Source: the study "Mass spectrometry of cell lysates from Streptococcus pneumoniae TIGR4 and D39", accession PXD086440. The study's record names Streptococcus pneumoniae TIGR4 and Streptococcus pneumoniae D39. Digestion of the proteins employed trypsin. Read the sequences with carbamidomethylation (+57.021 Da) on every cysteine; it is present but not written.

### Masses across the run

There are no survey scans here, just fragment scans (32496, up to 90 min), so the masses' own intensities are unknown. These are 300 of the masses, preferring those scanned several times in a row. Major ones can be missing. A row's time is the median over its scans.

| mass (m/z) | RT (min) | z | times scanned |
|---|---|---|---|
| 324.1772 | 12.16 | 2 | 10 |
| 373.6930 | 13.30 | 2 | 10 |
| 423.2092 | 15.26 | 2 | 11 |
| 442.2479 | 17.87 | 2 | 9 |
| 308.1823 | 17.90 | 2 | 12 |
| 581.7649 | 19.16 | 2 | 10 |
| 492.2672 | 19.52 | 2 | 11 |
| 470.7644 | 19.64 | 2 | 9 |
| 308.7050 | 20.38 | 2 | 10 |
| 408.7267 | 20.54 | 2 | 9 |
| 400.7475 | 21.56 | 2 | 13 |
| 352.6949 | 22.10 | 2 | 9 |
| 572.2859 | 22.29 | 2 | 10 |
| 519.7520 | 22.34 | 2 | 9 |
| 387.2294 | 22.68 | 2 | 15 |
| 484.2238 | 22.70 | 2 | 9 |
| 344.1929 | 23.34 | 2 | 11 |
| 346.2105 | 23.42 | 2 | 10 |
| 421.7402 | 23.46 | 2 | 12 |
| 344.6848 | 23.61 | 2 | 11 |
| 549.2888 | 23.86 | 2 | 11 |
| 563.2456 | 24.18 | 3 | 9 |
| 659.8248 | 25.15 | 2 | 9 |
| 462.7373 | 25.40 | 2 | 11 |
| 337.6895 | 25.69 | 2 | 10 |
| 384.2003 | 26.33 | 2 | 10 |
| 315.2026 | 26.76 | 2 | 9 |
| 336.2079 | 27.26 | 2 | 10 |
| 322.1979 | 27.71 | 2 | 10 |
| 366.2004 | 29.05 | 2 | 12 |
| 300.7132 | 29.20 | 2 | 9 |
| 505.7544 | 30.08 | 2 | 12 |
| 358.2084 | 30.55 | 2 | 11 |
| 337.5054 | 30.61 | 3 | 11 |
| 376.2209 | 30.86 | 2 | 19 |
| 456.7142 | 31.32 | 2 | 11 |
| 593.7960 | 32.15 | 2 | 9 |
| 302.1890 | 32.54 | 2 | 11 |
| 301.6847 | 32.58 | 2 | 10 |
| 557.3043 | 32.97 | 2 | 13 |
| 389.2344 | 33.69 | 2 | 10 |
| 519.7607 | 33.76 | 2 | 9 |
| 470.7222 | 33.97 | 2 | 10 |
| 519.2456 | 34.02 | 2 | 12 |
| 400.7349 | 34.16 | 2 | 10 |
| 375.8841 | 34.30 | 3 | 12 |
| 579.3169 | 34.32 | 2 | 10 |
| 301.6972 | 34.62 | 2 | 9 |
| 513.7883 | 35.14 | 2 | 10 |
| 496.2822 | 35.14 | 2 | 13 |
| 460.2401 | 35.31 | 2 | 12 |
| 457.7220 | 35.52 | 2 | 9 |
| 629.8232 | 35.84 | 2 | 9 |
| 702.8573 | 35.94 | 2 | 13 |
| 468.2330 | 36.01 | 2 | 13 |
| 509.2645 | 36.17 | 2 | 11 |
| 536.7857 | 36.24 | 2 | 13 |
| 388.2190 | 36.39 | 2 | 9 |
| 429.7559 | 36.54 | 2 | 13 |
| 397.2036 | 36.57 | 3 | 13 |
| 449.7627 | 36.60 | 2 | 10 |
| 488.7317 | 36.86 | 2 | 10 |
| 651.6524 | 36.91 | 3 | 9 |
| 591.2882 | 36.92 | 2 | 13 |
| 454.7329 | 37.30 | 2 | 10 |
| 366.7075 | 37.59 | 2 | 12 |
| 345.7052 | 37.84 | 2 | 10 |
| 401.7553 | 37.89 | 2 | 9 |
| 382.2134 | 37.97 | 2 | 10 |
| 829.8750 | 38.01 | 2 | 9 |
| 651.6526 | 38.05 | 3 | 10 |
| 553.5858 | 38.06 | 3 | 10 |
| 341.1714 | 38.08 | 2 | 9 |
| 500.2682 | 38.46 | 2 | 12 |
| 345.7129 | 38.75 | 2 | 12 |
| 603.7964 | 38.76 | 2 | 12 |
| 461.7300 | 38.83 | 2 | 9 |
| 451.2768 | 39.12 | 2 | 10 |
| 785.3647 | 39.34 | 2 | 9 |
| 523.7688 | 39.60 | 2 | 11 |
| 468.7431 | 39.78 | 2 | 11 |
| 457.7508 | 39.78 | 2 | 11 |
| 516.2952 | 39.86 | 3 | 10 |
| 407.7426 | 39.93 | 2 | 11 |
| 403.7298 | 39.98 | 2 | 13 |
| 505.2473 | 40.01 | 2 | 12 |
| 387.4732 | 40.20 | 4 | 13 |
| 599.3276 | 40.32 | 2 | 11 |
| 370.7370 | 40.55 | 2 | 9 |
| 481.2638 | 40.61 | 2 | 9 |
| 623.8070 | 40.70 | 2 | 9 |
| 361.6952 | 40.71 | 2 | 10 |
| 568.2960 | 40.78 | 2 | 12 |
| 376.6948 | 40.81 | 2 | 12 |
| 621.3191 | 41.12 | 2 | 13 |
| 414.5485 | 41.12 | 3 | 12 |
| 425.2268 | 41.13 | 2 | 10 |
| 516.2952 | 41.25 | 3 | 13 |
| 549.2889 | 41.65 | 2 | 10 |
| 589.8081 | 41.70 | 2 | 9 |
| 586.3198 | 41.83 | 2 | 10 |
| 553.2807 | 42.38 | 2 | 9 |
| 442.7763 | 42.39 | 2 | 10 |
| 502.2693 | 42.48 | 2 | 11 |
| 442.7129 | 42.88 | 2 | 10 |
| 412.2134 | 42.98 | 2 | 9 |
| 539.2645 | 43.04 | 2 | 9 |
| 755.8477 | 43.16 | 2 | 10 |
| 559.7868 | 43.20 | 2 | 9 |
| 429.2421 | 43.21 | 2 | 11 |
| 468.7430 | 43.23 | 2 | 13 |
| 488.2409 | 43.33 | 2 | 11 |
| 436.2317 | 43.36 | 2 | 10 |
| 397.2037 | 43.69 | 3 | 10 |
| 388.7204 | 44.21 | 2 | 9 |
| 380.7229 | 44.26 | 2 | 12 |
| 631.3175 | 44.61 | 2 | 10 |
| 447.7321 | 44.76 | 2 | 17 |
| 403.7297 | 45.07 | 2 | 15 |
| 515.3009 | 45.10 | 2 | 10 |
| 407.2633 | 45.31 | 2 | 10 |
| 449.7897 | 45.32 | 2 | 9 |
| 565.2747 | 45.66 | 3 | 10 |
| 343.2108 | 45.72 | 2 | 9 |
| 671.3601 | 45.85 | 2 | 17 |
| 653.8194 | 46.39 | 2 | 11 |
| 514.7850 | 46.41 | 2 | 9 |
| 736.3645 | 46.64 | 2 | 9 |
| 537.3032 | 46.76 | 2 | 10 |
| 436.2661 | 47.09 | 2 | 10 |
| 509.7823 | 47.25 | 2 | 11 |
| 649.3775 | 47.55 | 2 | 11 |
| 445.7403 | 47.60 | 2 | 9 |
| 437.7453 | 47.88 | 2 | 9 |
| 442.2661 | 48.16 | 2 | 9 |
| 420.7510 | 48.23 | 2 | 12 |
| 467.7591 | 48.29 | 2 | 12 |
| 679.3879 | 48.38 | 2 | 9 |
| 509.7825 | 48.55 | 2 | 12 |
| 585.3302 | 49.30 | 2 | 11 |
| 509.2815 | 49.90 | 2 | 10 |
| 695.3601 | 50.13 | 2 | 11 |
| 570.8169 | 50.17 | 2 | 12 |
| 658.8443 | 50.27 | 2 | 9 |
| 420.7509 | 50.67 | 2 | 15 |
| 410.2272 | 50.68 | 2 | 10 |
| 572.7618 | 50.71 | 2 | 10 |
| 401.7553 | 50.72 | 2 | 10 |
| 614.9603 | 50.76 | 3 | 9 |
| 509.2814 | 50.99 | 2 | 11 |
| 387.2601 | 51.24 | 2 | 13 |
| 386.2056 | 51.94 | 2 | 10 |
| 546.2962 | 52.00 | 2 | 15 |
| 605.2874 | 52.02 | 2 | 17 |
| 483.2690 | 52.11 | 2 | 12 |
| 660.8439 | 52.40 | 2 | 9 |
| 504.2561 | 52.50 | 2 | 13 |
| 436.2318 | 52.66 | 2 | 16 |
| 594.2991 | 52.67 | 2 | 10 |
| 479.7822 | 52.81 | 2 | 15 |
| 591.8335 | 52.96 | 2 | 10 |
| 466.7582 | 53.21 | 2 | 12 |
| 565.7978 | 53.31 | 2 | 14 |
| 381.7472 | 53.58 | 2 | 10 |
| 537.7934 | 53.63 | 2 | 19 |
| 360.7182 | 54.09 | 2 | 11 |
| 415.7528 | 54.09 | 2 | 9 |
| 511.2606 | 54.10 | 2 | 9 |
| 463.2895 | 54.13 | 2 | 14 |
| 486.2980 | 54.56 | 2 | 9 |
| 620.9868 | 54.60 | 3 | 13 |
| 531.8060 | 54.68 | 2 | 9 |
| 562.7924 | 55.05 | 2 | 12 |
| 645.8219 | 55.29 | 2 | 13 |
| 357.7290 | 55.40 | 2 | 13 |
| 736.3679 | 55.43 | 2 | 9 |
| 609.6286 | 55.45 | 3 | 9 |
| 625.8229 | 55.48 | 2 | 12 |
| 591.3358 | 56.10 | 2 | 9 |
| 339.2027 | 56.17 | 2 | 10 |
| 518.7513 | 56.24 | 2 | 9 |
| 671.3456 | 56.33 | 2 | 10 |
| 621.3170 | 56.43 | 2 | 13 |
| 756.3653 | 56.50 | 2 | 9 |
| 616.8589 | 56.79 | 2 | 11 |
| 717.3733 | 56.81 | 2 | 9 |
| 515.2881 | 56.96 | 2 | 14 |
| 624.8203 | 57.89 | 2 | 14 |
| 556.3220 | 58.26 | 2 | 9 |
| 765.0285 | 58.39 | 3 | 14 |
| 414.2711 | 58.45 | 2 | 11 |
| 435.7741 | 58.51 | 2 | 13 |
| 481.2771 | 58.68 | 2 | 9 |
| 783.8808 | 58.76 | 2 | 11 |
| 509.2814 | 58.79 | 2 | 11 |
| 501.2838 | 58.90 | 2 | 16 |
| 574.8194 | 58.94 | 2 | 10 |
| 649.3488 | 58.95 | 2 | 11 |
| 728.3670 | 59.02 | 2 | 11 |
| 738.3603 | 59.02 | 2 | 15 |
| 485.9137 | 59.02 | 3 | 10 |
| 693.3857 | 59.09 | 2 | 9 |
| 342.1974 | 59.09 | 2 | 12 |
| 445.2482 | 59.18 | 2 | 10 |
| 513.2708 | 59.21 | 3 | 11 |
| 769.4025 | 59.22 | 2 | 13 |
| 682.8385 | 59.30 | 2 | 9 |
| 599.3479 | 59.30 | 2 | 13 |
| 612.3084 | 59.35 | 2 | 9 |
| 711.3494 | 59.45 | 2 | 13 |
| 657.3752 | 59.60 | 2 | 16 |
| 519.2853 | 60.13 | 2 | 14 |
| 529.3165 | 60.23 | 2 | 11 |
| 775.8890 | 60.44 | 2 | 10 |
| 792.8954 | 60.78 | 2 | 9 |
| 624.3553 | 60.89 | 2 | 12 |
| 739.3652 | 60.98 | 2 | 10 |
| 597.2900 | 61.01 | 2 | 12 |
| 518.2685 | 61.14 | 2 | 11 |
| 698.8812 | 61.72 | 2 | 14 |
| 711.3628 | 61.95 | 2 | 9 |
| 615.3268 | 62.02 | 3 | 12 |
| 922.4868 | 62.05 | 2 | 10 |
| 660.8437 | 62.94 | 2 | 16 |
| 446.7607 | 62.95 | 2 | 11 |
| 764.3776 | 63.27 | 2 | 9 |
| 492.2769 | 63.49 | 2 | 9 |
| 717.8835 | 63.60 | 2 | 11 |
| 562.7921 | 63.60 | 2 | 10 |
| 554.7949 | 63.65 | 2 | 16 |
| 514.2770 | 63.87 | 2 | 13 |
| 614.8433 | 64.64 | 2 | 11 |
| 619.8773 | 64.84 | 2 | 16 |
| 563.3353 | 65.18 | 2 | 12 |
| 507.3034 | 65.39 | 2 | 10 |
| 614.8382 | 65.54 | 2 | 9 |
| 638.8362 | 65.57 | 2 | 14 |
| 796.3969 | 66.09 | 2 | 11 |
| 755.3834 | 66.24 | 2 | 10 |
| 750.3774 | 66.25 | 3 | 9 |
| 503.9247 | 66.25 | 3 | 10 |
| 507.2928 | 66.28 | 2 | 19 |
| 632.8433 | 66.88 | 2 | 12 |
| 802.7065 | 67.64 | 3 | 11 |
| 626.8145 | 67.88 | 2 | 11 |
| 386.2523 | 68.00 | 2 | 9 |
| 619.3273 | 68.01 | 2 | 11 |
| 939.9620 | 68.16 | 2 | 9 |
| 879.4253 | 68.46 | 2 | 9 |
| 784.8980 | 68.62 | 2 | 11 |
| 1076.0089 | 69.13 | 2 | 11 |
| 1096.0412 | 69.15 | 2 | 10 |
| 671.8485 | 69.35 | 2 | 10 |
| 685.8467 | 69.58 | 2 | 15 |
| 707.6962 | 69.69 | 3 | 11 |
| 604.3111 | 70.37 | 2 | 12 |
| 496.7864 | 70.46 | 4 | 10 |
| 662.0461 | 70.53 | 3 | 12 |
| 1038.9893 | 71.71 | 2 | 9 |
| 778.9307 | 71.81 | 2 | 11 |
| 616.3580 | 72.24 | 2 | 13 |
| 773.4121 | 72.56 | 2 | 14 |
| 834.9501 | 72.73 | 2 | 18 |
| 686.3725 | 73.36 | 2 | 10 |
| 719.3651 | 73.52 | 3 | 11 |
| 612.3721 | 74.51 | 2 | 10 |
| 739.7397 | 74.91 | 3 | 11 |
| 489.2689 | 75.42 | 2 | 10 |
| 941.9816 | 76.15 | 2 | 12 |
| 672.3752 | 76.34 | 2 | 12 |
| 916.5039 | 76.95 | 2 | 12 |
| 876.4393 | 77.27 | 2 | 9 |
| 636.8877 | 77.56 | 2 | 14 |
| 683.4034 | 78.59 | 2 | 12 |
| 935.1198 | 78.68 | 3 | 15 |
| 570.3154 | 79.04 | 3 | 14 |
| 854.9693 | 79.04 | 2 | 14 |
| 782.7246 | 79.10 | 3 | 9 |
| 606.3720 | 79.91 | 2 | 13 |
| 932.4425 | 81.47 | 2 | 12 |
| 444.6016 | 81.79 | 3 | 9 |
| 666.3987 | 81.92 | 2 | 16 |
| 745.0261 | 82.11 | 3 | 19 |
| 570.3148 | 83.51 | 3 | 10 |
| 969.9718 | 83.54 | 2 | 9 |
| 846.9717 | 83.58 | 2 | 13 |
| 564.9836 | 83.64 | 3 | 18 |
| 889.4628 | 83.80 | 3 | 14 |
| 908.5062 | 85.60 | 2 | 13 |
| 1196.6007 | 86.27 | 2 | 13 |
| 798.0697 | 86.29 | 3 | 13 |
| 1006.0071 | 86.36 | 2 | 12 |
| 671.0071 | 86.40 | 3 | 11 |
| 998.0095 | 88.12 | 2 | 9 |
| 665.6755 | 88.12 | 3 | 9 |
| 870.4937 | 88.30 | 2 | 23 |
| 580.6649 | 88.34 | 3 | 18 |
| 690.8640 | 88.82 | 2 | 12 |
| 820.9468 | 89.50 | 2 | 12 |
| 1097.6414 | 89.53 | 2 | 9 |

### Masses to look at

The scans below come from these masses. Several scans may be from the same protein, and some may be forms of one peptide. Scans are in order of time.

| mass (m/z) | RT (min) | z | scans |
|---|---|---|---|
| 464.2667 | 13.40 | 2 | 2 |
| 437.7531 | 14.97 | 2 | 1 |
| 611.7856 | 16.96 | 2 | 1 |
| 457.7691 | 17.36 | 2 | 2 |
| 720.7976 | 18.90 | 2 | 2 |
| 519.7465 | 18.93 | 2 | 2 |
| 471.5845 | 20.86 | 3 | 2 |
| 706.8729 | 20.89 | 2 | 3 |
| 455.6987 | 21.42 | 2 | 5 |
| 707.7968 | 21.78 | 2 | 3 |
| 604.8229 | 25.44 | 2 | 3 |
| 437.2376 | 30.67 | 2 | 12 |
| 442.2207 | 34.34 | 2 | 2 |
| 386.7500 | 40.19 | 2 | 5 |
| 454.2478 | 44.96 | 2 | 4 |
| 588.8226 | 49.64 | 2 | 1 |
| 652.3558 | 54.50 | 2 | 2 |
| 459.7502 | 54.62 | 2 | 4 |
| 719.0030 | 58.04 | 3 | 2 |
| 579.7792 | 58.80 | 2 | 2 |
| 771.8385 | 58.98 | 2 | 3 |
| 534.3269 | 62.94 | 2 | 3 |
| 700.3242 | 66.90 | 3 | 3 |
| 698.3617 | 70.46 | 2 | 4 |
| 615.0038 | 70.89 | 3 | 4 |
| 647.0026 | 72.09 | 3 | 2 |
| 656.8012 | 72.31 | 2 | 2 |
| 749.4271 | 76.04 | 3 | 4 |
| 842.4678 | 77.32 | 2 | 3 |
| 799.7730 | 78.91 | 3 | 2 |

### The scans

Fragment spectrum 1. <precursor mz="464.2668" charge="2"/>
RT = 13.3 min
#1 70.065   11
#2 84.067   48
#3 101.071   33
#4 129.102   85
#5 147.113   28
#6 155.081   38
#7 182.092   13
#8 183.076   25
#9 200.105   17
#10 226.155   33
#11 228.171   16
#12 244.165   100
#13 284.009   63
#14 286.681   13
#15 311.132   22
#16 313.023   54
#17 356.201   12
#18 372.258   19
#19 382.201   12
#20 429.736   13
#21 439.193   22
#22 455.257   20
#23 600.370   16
Putative peptide: QAQEVKPK
Estimated probability: 99%
Annotation:
147.113  y1
244.165  y2
372.258  y3
600.370  y5
200.105  b2
129.102  y1-H2O
226.155  y2-H2O
356.201  y6-NH3++
182.092  b2-H2O
183.076  b2-NH3
311.132  b3-NH3
439.193  b4-H2O
101.071  a1
455.257  parent-H2O++
228.171  internal VK
70.065  immonium P

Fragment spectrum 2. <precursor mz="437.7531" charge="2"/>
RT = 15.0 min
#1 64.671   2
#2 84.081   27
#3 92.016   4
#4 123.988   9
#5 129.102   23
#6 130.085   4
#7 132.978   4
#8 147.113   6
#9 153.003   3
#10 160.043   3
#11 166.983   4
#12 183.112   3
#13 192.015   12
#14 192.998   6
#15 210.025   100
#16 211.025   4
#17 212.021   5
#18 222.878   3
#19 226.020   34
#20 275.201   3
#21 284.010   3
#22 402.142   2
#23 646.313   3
Putative peptide: none found

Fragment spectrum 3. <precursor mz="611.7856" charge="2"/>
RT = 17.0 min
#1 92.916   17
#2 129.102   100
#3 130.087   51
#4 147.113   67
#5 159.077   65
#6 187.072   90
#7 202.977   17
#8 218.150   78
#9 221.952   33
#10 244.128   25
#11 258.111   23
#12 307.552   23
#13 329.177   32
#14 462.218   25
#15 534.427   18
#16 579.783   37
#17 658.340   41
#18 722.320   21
Putative peptide: DAADKM(ox)IDEAK
Estimated probability: 99%
Annotation:
147.113  y1
218.150  y2
462.218  y4
187.072  b2
258.111  b3
129.102  y1-H2O
130.087  y1-NH3
329.177  y3-H2O
658.340  y6-CH4SO
159.077  a2
579.783  parent-CH4SO++
244.128  internal DK

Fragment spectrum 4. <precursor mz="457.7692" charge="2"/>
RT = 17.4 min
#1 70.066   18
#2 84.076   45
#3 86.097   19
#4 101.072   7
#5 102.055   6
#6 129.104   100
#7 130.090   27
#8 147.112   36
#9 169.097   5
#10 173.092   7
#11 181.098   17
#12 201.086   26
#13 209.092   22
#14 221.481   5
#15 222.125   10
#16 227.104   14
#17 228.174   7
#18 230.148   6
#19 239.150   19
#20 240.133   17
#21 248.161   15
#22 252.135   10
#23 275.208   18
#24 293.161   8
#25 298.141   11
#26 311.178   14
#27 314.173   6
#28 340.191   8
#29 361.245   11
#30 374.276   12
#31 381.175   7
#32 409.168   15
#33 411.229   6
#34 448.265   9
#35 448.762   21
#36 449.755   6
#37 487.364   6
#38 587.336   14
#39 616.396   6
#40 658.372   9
Putative peptide: QKAPELTK
Estimated probability: 90%
Annotation:
147.112  y1
248.161  y2
361.245  y3
587.336  y5
658.372  y6
230.148  y2-H2O
239.150  b2-H2O
240.133  b2-NH3
101.072  a1
448.762  parent-H2O++
298.141  internal APE
70.066  immonium P
86.097  immonium L/I
102.055  immonium E

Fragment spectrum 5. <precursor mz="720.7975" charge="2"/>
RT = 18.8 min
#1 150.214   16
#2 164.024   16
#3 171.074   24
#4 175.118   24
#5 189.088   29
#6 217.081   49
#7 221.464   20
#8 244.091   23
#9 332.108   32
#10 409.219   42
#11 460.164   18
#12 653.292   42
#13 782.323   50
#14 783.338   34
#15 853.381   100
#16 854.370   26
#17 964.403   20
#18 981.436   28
Putative peptide: TDDQQAEEDYAR
Estimated probability: 99%
Annotation:
175.118  y1
409.219  y3
653.292  y5
782.323  y6
853.381  y7
981.436  y8
217.081  b2
332.108  b3
460.164  b4
964.403  y8-NH3
189.088  a2
244.091  internal DQ

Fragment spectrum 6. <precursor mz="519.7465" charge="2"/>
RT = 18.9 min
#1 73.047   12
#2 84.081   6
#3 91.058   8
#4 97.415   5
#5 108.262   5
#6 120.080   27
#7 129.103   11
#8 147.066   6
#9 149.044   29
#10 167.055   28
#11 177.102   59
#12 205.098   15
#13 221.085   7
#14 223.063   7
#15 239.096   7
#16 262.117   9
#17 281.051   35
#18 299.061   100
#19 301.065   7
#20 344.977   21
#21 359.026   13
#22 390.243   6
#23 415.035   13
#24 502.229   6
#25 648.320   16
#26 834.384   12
Putative peptide: GFGEEESRK
Estimated probability: 99%
Annotation:
390.243  y3
648.320  y5
834.384  y7
205.098  b2
262.117  b3
129.103  y1-H2O
177.102  a2
84.081  immonium K-NH3
120.080  immonium F

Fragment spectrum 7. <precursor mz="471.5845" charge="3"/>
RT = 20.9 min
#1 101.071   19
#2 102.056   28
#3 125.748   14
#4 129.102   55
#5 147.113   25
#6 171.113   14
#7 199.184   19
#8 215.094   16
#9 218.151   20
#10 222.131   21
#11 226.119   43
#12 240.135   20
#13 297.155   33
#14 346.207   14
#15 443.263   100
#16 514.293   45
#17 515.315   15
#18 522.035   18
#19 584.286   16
Putative peptide: QKVDAEEVAPQAK
Estimated probability: 90%
Annotation:
147.113  y1
218.151  y2
346.207  y3
443.263  y4
222.131  y4++
514.293  y5
129.102  y1-H2O
240.135  b2-NH3
101.071  a1
171.113  internal VA
226.119  internal PQ
297.155  internal APQ
102.056  immonium E

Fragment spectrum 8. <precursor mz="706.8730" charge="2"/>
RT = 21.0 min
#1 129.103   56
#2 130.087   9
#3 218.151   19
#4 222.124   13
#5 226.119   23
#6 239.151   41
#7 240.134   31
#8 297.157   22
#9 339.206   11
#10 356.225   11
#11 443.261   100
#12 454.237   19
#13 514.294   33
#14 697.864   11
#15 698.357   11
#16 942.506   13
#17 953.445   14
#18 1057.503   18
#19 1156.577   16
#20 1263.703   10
The same neutral mass as scan 7, in a different charge state and at about the same time. Shared peaks include scan 7's y2, y4 and y5.
Putative peptide: QKVDAEEVAPQAK
Estimated probability: 99%
Annotation:
218.151  y2
443.261  y4
514.294  y5
942.506  y9
1057.503  y10
1156.577  y11
356.225  b3
129.103  y1-H2O
130.087  y1-NH3
239.151  b2-H2O
240.134  b2-NH3
339.206  b3-NH3
454.237  b4-NH3
953.445  b9-NH3
697.864  parent-H2O++
698.357  parent-NH3++
226.119  internal PQ

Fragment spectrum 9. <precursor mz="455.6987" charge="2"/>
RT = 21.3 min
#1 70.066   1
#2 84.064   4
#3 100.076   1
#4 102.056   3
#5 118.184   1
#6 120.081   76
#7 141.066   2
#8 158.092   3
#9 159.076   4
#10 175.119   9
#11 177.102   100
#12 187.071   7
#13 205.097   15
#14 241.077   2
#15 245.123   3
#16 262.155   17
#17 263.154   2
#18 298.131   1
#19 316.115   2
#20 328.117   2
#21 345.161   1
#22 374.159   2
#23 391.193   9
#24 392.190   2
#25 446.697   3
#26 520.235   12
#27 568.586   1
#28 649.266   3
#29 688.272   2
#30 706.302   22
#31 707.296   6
Relative to scan 6, this peptide measures about 128.10 Da lighter. Recurring here: scan 6's b2. Moved by the same mass: scan 6's y5 to 520.235 (y4 here), y7 to 706.302 (y6 here).
Putative peptide: GFGEEESR
Estimated probability: 99%
Annotation:
175.119  y1
391.193  y3
520.235  y4
706.302  y6
205.097  b2
158.092  y1-NH3
245.123  y2-NH3
177.102  a2
446.697  parent-H2O++
159.076  internal GE-CO
187.071  internal GE
316.115  internal GEE
102.056  immonium E
120.081  immonium F

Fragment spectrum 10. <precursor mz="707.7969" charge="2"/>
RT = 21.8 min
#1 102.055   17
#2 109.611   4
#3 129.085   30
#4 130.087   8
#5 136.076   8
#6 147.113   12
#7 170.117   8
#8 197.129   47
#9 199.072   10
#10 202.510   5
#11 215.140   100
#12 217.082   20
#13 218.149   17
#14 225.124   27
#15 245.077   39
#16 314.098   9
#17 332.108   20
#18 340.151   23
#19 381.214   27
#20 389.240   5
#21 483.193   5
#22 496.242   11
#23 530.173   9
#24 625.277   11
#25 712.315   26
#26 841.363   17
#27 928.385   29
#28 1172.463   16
Putative peptide: EIDESESEDYAK
Estimated probability: 99%
Annotation:
147.113  y1
218.149  y2
381.214  y3
496.242  y4
625.277  y5
712.315  y6
841.363  y7
928.385  y8
1172.463  y10
130.087  y1-NH3
225.124  b2-H2O
340.151  b3-H2O
102.055  a1
215.140  a2
199.072  internal ES-H2O
217.082  internal ES
245.077  internal DE
314.098  internal DES-H2O
332.108  internal DES
136.076  immonium Y

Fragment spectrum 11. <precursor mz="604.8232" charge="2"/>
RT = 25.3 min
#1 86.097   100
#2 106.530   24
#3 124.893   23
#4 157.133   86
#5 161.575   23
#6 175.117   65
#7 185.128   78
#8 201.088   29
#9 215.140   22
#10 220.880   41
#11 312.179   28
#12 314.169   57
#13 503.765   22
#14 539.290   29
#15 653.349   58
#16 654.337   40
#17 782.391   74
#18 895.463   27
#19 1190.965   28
Putative peptide: IAELENQVHR
Estimated probability: 99%
Annotation:
175.117  y1
312.179  y2
653.349  y5
782.391  y6
895.463  y7
185.128  b2
314.169  b3
503.765  y8-H2O++
157.133  a2
201.088  internal AE
86.097  immonium L/I

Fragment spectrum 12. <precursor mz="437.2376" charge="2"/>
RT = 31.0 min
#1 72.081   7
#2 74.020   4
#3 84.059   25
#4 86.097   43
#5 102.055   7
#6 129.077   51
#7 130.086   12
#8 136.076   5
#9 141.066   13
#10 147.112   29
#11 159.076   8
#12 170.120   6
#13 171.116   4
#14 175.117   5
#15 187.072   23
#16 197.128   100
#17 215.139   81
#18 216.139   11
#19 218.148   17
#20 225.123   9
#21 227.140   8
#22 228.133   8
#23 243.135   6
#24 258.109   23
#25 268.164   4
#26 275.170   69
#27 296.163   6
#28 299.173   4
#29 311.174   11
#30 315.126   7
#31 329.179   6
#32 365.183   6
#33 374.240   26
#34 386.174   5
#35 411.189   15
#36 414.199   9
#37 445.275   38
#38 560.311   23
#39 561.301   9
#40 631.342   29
Putative peptide: EIADAVGAK
Estimated probability: 99%
Annotation:
147.112  y1
218.148  y2
275.170  y3
374.240  y4
445.275  y5
560.311  y6
631.342  y7
243.135  b2
130.086  y1-NH3
225.123  b2-H2O
296.163  b3-H2O
411.189  b4-H2O
102.055  a1
215.139  a2
159.076  internal AD-CO
187.072  internal AD
228.133  internal AVG
258.109  internal ADA
299.173  internal AVGA
72.081  immonium V
86.097  immonium L/I

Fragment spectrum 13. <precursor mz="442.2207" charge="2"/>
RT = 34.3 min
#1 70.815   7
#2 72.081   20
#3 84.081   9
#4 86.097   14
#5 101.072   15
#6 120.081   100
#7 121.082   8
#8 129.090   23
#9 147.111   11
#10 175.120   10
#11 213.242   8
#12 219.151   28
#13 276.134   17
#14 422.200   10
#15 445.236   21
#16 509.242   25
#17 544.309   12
Putative peptide: GAFVSGM(ox)AK
Estimated probability: 70%
Annotation:
147.111  y1
422.200  y4
509.242  y5
276.134  b3
544.309  y6-CH4SO
101.072  a2
72.081  immonium V
84.081  immonium K-NH3
120.081  immonium F
121.082  immonium F 13C

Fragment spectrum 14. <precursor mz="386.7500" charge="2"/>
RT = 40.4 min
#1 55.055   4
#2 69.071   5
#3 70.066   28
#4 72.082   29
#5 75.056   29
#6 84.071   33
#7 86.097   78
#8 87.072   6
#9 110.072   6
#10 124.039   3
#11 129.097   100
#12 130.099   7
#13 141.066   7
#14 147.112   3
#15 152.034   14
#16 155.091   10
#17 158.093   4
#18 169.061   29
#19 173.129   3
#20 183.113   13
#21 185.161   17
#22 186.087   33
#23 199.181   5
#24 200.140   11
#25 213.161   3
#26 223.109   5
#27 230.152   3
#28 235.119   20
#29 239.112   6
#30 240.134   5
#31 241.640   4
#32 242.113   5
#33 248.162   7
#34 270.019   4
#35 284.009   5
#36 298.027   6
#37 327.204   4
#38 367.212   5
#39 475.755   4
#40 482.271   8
Putative peptide: no peptide assigned

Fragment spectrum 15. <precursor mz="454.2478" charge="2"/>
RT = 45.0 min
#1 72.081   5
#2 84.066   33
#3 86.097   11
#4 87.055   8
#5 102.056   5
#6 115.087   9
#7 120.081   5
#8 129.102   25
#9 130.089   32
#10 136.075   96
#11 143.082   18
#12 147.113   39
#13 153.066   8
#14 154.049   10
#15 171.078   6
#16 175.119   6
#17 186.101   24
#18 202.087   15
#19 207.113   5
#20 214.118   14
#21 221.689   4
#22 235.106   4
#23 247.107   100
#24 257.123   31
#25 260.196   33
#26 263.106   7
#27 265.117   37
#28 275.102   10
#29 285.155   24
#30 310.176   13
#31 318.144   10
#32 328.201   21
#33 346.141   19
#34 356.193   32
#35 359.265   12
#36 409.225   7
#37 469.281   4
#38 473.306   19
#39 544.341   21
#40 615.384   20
Putative peptide: EYAANVIK
Estimated probability: 99%
Annotation:
147.113  y1
260.196  y2
359.265  y3
473.306  y4
544.341  y5
615.384  y6
129.102  y1-H2O
130.089  y1-NH3
275.102  b2-H2O
346.141  b3-H2O
102.056  a1
265.117  a2
115.087  internal AA-CO
143.082  internal AA
207.113  internal YA-CO
214.118  internal NV
235.106  internal YA
257.123  internal AAN
285.155  internal ANV
356.193  internal AANV
72.081  immonium V
86.097  immonium L/I
87.055  immonium N
136.075  immonium Y

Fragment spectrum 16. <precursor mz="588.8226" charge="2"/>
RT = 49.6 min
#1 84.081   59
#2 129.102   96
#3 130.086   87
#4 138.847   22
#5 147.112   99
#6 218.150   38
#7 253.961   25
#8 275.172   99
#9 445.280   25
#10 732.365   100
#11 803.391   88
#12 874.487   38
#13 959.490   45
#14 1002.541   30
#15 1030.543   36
Against scan 12, the neutral mass is about 303.17 Da heavier. Recurring here: scan 12's y1, y2, y3 and y5.
Putative peptide: FREIADAVGAK
Estimated probability: 99%
Annotation:
147.112  y1
218.150  y2
275.172  y3
445.280  y5
732.365  b6
803.391  b7
959.490  b9
1030.543  b10
129.102  y1-H2O
130.086  y1-NH3
1002.541  a10
84.081  immonium K-NH3

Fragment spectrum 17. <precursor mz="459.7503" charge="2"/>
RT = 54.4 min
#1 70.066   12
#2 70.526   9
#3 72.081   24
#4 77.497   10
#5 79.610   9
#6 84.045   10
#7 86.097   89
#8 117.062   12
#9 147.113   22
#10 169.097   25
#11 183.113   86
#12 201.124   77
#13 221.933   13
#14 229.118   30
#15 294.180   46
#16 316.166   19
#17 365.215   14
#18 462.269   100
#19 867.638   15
Putative peptide: EVLDPAFK
Estimated probability: 99%
Annotation:
147.113  y1
294.180  y2
365.215  y3
462.269  y4
229.118  b2
201.124  a2
169.097  internal PA
316.166  internal PAF
70.066  immonium P
72.081  immonium V
84.045  immonium E-H2O
86.097  immonium L/I

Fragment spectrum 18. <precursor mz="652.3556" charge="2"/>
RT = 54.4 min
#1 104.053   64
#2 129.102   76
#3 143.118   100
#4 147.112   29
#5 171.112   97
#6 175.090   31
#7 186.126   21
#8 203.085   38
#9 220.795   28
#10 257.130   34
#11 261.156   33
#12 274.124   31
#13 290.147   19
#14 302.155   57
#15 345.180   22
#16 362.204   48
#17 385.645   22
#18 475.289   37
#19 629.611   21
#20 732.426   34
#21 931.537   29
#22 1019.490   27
Putative peptide: AVMAAQGSILTNK
Estimated probability: 99%
Annotation:
147.112  y1
261.156  y2
362.204  y3
475.289  y4
732.426  y7
171.112  b2
302.155  b3
129.102  y1-H2O
345.180  y3-NH3
143.118  a2
175.090  internal MA-CO
203.085  internal MA
274.124  internal MAA
104.053  immonium M

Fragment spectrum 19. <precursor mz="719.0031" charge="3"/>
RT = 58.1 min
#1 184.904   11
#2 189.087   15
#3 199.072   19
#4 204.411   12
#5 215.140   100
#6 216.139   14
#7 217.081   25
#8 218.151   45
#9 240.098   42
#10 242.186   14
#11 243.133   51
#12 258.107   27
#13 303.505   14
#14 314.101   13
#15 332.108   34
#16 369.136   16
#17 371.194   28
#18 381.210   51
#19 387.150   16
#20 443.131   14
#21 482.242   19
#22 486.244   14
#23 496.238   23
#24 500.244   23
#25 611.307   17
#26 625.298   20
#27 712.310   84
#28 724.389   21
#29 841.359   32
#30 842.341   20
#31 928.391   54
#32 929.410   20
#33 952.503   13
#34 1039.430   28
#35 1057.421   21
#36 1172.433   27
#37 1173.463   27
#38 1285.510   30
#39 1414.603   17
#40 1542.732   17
Relative to scan 10, this peptide measures about 740.41 Da heavier. Recurring here: that scan's y2, y3, y4, y6, y7 and y8.
Putative peptide: LEQELKEIDESESEDYAK
Estimated probability: 99%
Annotation:
218.151  y2
381.210  y3
496.238  y4
712.310  y6
841.359  y7
928.391  y8
1057.421  y9
1414.603  y12
243.133  b2
371.194  b3
500.244  b4
1039.430  y9-H2O
724.389  b6-NH3
215.140  a2
189.087  internal ES-CO
199.072  internal ES-H2O
217.081  internal ES
240.098  internal EQ-H2O
242.186  internal LK
258.107  internal EQ
314.101  internal DES-H2O
332.108  internal DES
387.150  internal EQE

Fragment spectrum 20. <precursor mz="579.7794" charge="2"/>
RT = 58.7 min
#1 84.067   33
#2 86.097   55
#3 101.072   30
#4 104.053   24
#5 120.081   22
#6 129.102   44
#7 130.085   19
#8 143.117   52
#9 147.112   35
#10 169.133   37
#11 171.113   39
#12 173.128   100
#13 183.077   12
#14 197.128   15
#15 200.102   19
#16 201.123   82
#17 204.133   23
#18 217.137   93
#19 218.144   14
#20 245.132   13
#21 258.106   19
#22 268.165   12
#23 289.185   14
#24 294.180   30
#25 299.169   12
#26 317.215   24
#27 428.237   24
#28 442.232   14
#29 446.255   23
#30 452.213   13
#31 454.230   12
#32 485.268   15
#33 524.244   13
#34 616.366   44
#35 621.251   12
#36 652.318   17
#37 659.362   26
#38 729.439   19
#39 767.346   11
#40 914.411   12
Putative peptide: MIFDKDDFK
Estimated probability: 99%
Annotation:
147.112  y1
294.180  y2
524.244  y4
652.318  y5
767.346  y6
914.411  y7
245.132  b2
129.102  y1-H2O
130.085  y1-NH3
217.137  a2
86.097  immonium L/I
104.053  immonium M
120.081  immonium F

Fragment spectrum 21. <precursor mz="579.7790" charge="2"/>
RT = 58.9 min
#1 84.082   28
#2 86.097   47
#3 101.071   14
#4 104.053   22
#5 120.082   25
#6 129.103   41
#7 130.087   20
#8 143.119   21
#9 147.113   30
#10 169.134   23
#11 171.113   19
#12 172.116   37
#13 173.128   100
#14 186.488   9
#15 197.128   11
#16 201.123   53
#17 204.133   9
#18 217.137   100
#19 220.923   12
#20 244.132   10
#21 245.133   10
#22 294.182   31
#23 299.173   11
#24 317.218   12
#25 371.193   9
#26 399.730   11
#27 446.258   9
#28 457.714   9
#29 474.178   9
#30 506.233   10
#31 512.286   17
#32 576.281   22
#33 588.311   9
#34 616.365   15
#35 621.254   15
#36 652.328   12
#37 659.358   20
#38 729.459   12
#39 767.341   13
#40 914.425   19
The same precursor as scan 20 and at about the same time. The peaks in common include scan 20's b2, y1, y2, y5 and y7.
Putative peptide: MIFDKDDFK
Estimated probability: 95%
Annotation:
147.113  y1
294.182  y2
652.328  y5
914.425  y7
457.714  y7++
245.133  b2
129.103  y1-H2O
130.087  y1-NH3
506.233  y4-H2O
217.137  a2
84.082  immonium K-NH3
86.097  immonium L/I
104.053  immonium M
120.082  immonium F
Probably mixed in: VAQEIGIELGK, charge 2, m/z 578.83; its peaks: b2 171.113, y2 204.133, b3 299.173, y3 317.218, y4 446.258, y6 616.365

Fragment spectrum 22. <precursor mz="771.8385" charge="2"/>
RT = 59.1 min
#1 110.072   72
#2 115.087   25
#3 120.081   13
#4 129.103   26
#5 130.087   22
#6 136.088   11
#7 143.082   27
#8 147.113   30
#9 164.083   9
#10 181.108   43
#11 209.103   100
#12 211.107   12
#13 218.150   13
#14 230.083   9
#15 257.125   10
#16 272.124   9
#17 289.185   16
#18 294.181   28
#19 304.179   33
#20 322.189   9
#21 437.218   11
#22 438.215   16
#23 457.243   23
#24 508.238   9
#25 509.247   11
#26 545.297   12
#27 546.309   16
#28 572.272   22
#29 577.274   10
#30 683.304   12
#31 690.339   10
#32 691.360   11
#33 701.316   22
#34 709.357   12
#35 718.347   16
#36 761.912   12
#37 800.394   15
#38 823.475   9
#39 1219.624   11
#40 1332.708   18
Putative peptide: AAEENNNVEDYFK
Estimated probability: 99%
Annotation:
147.113  y1
294.181  y2
457.243  y3
572.272  y4
701.316  y5
800.394  y6
143.082  b2
272.124  b3
129.103  y1-H2O
130.087  y1-NH3
683.304  y5-H2O
115.087  a2
120.081  immonium F

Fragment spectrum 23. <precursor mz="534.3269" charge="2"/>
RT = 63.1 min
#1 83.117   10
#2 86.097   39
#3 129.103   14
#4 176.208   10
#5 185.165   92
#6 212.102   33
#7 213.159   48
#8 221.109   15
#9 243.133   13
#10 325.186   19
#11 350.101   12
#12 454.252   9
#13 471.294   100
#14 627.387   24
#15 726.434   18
Putative peptide: VLEVGVPNIK
Estimated probability: 90%
Annotation:
471.294  y4
627.387  y6
213.159  b2
129.103  y1-H2O
185.165  a2
212.102  internal PN
243.133  internal LE
325.186  internal PNI
86.097  immonium L/I

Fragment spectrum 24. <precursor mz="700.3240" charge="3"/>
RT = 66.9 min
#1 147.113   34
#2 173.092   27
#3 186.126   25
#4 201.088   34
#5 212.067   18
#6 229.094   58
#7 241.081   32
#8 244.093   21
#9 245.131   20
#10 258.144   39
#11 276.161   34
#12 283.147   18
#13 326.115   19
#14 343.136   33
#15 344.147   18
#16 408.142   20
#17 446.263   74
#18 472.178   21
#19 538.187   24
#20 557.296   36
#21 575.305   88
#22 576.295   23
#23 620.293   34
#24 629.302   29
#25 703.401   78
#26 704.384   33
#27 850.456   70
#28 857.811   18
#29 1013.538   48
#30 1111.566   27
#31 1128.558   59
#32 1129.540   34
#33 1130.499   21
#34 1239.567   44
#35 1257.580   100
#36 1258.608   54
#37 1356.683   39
Against scan 22, the neutral mass is about 556.29 Da heavier. Shared peaks include that scan's y1. Moved by the same mass: that scan's y2 to 850.456 (y7 here), y3 to 1013.538 (y8 here), y4 to 1128.558 (y9 here), y5 to 1257.580 (y10 here), y6 to 1356.683 (y11 here).
Putative peptide: AAEENNNVEDYFKEGLEK
Estimated probability: 99%
Annotation:
147.113  y1
446.263  y4
575.305  y5
703.401  y6
850.456  y7
1013.538  y8
1128.558  y9
1257.580  y10
629.302  y10++
1356.683  y11
258.144  y2-H2O
557.296  y5-H2O
1239.567  y10-H2O
620.293  y10-H2O++
173.092  internal AE-CO
201.088  internal AE
229.094  internal NN
244.093  internal EN
343.136  internal NNN
344.147  internal VED
408.142  internal EDY
472.178  internal ENNN

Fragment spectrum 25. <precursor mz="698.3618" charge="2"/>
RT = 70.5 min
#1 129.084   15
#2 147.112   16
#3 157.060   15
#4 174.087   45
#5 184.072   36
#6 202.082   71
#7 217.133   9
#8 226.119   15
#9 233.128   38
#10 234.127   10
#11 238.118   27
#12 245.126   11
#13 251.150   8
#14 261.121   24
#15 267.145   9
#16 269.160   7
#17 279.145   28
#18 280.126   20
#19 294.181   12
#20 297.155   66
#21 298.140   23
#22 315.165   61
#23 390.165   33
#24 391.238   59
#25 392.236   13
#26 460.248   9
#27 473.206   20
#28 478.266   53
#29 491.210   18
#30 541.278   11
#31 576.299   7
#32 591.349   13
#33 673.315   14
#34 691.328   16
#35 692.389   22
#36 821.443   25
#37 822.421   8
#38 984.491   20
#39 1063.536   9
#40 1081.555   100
Putative peptide: NSIPYETLSPFK
Estimated probability: 99%
Annotation:
147.112  y1
294.181  y2
391.238  y3
478.266  y4
591.349  y5
692.389  y6
821.443  y7
984.491  y8
1081.555  y9
541.278  y9++
202.082  b2
315.165  b3
460.248  y4-H2O
1063.536  y9-H2O
184.072  b2-H2O
297.155  b3-H2O
298.140  b3-NH3
174.087  a2
217.133  internal PF-CO
233.128  internal PY-CO
245.126  internal PF
261.121  internal PY
390.165  internal PYE
491.210  internal PYET
691.328  internal PYETLS

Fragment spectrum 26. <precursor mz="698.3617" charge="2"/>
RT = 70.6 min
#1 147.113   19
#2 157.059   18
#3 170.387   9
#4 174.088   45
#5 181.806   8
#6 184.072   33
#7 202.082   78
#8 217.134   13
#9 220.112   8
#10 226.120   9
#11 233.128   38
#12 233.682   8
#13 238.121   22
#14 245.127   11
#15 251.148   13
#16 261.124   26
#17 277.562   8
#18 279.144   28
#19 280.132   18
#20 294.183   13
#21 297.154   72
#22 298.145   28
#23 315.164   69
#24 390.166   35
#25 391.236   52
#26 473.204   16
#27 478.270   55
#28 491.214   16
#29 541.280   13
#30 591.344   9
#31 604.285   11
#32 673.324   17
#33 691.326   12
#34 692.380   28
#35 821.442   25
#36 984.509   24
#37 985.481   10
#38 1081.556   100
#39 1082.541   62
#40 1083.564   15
The same precursor as scan 25 and at about the same time. Recurring here: scan 25's y2, y3, y4, y5, y7, y8, y9 and y9++.
Putative peptide: NSIPYETLSPFK
Estimated probability: 99%
Annotation:
147.113  y1
294.183  y2
391.236  y3
478.270  y4
591.344  y5
821.442  y7
984.509  y8
1081.556  y9
541.280  y9++
202.082  b2
315.164  b3
184.072  b2-H2O
297.154  b3-H2O
298.145  b3-NH3
174.088  a2
217.134  internal PF-CO
233.128  internal PY-CO
245.127  internal PF
261.124  internal PY
390.166  internal PYE
491.214  internal PYET
691.326  internal PYETLS

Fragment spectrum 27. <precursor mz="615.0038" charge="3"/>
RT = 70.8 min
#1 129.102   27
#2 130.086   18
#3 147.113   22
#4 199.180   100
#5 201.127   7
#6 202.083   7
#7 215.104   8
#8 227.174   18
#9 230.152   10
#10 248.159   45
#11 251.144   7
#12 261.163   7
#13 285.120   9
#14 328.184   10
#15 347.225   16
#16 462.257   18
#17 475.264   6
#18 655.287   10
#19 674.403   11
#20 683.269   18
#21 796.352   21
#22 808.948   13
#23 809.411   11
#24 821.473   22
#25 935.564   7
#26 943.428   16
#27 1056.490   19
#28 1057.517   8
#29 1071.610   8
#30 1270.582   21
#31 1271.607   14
Putative peptide: IISGGTENHLFLVDVTK
Estimated probability: 99%
Annotation:
147.113  y1
248.159  y2
347.225  y3
462.257  y4
674.403  y6
821.473  y7
1071.610  y9
227.174  b2
129.102  y1-H2O
130.086  y1-NH3
230.152  y2-H2O
199.180  a2
202.083  internal SGG
328.184  internal LVD

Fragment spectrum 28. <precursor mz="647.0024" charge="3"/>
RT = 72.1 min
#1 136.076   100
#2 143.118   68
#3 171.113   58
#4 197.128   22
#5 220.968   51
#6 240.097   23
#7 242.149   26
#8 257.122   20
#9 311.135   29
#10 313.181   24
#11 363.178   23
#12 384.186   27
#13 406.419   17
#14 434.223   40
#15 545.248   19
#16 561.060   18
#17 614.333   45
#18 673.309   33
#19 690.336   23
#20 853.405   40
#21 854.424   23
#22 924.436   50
Putative peptide: AVAAVQQAYLAYQQATDK
Estimated probability: 90%
Annotation:
434.223  y4
690.336  y6
853.405  y7
924.436  y8
171.113  b2
242.149  b3
313.181  b4
545.248  y5-NH3
673.309  y6-NH3
143.118  a2
257.122  internal QQ
136.076  immonium Y

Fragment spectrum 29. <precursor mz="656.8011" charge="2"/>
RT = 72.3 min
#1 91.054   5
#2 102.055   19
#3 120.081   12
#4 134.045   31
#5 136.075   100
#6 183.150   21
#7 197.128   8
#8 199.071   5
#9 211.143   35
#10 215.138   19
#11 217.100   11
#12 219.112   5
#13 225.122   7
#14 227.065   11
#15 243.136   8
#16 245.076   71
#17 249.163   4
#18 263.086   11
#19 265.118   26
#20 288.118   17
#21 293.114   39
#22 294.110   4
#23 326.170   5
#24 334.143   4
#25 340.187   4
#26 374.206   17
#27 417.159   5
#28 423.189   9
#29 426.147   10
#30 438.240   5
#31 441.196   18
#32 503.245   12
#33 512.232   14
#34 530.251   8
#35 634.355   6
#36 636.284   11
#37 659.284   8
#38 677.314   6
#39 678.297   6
Putative peptide: ELTDAFPLYED
Estimated probability: 99%
Annotation:
134.045  y1
263.086  y2
426.147  y3
636.284  y5
243.136  b2
530.251  b5
677.314  b6
245.076  y2-H2O
225.122  b2-H2O
326.170  b3-H2O
441.196  b4-H2O
512.232  b5-H2O
102.055  a1
215.138  a2
183.150  internal PL-CO
211.143  internal PL
219.112  internal AF
265.118  internal YE-CO
288.118  internal TDA
293.114  internal YE
374.206  internal PLY
120.081  immonium F
136.075  immonium Y

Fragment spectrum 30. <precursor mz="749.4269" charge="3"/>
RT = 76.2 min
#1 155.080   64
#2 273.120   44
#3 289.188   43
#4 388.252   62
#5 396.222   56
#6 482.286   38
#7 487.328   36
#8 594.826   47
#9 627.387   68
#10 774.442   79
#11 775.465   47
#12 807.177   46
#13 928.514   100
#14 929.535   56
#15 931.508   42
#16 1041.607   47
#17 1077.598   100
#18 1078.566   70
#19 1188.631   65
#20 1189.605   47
Putative peptide: KINSAIFPGIQGGPLEHVVAAK
Estimated probability: 90%
Annotation:
289.188  y3
388.252  y4
487.328  y5
482.286  y9++
1077.598  y11
627.387  b6
774.442  b7
928.514  b9
1041.607  b10
1188.631  y12-NH3
594.826  y12-NH3++
155.080  internal PG
273.120  internal NSA
396.222  internal PGIQ

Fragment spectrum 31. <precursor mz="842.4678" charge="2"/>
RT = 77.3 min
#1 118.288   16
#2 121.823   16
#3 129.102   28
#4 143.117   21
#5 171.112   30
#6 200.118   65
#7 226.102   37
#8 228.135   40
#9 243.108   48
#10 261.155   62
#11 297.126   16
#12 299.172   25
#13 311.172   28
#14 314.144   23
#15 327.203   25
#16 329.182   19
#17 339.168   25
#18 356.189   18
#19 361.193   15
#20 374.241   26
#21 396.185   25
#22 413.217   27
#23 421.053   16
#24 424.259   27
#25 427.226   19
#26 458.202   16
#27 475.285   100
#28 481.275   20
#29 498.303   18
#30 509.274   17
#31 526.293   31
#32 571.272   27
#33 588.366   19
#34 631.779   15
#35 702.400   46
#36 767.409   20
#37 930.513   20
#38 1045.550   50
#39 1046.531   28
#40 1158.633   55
Putative peptide: VAQNLLDEVNITLNK
Estimated probability: 99%
Annotation:
261.155  y2
374.241  y3
475.285  y4
588.366  y5
930.513  y8
1045.550  y9
1158.633  y10
171.112  b2
299.172  b3
413.217  b4
526.293  b5
129.102  y1-H2O
396.185  b4-NH3
509.274  b5-NH3
143.117  a2
498.303  a5
228.135  internal NL
243.108  internal QN
311.172  internal NIT-H2O
314.144  internal AQN
327.203  internal VNI
329.182  internal NIT
356.189  internal QNL
427.226  internal AQNL

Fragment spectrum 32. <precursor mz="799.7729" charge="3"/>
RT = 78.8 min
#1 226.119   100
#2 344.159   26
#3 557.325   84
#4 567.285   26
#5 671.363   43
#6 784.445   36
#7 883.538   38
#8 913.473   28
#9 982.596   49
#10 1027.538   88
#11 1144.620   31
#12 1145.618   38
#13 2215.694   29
Putative peptide: KGATELLEANPQYVVLNPLEAK
Estimated probability: 90%
Annotation:
557.325  y5
671.363  y6
784.445  y7
883.538  y8
982.596  y9
1027.538  b10
226.119  internal PQ

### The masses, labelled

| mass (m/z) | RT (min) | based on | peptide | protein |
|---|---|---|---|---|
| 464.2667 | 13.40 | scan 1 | QAQEVKPK | glyA |
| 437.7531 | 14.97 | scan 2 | no label | - |
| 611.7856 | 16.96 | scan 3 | DAADKM(ox)IDEAK | pspA |
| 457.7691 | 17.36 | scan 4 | QKAPELTK | pspA |
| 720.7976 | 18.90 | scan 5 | TDDQQAEEDYAR | pspA |
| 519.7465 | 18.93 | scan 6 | GFGEEESRK | glyA |
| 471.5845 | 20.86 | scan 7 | QKVDAEEVAPQAK | pspA |
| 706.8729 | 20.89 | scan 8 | QKVDAEEVAPQAK | pspA |
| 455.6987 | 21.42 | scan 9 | GFGEEESR | glyA |
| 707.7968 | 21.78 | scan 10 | EIDESESEDYAK | pspA |
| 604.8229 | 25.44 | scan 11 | IAELENQVHR | pspA |
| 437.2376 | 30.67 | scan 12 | EIADAVGAK | glyA |
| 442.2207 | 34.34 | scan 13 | GAFVSGM(ox)AK (uncertain) | trmB, if the peptide is right |
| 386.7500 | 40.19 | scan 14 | no label | - |
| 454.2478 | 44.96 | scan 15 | EYAANVIK | glyA |
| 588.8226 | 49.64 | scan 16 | FREIADAVGAK | glyA |
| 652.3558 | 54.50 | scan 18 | AVMAAQGSILTNK | glyA |
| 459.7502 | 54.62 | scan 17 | EVLDPAFK | glyA |
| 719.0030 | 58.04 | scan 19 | LEQELKEIDESESEDYAK | pspA |
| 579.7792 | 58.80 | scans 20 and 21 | MIFDKDDFK | glyA |
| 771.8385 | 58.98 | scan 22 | AAEENNNVEDYFK | pspA |
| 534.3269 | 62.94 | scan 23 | VLEVGVPNIK | trmB |
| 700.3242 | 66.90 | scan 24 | AAEENNNVEDYFKEGLEK | pspA |
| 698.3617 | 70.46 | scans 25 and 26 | NSIPYETLSPFK | glyA |
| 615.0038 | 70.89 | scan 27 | IISGGTENHLFLVDVTK | glyA |
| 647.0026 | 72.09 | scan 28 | AVAAVQQAYLAYQQATDK | pspA |
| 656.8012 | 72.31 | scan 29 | ELTDAFPLYED | glyA |
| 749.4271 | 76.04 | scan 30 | KINSAIFPGIQGGPLEHVVAAK | glyA |
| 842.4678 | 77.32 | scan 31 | VAQNLLDEVNITLNK | glyA |
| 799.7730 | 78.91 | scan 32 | KGATELLEANPQYVVLNPLEAK | trmB |

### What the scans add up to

- Scans 1, 6, 9, 12, 15, 16, 17, 18, 20, 21, 25, 26, 27, 29, 30 and 31: 14 peptides of Serine hydroxymethyltransferase (glyA, Q04KR0). These scans cover residues 1-9, 42-54, 162-169, 187-197, 250-271, 277-292, 309-325, 332-358, 373-381 and 408-418 of its 418 residues.
- Scans 3, 4, 5, 7, 8, 10, 11, 19, 22, 24 and 28: 10 peptides of Pneumococcal surface protein A (pspA, A0A0H2ZMX6). These scans cover residues 101-118, 122-132, 168-175, 196-236, 280-297 and 365-376 of its 619 residues.
- Scans 23 and 32: 2 peptides of tRNA (guanine-N(7)-)-methyltransferase (trmB, Q04LW5). These scans cover residues 7-28 and 82-91 of its 211 residues. Scan 13 may belong here too.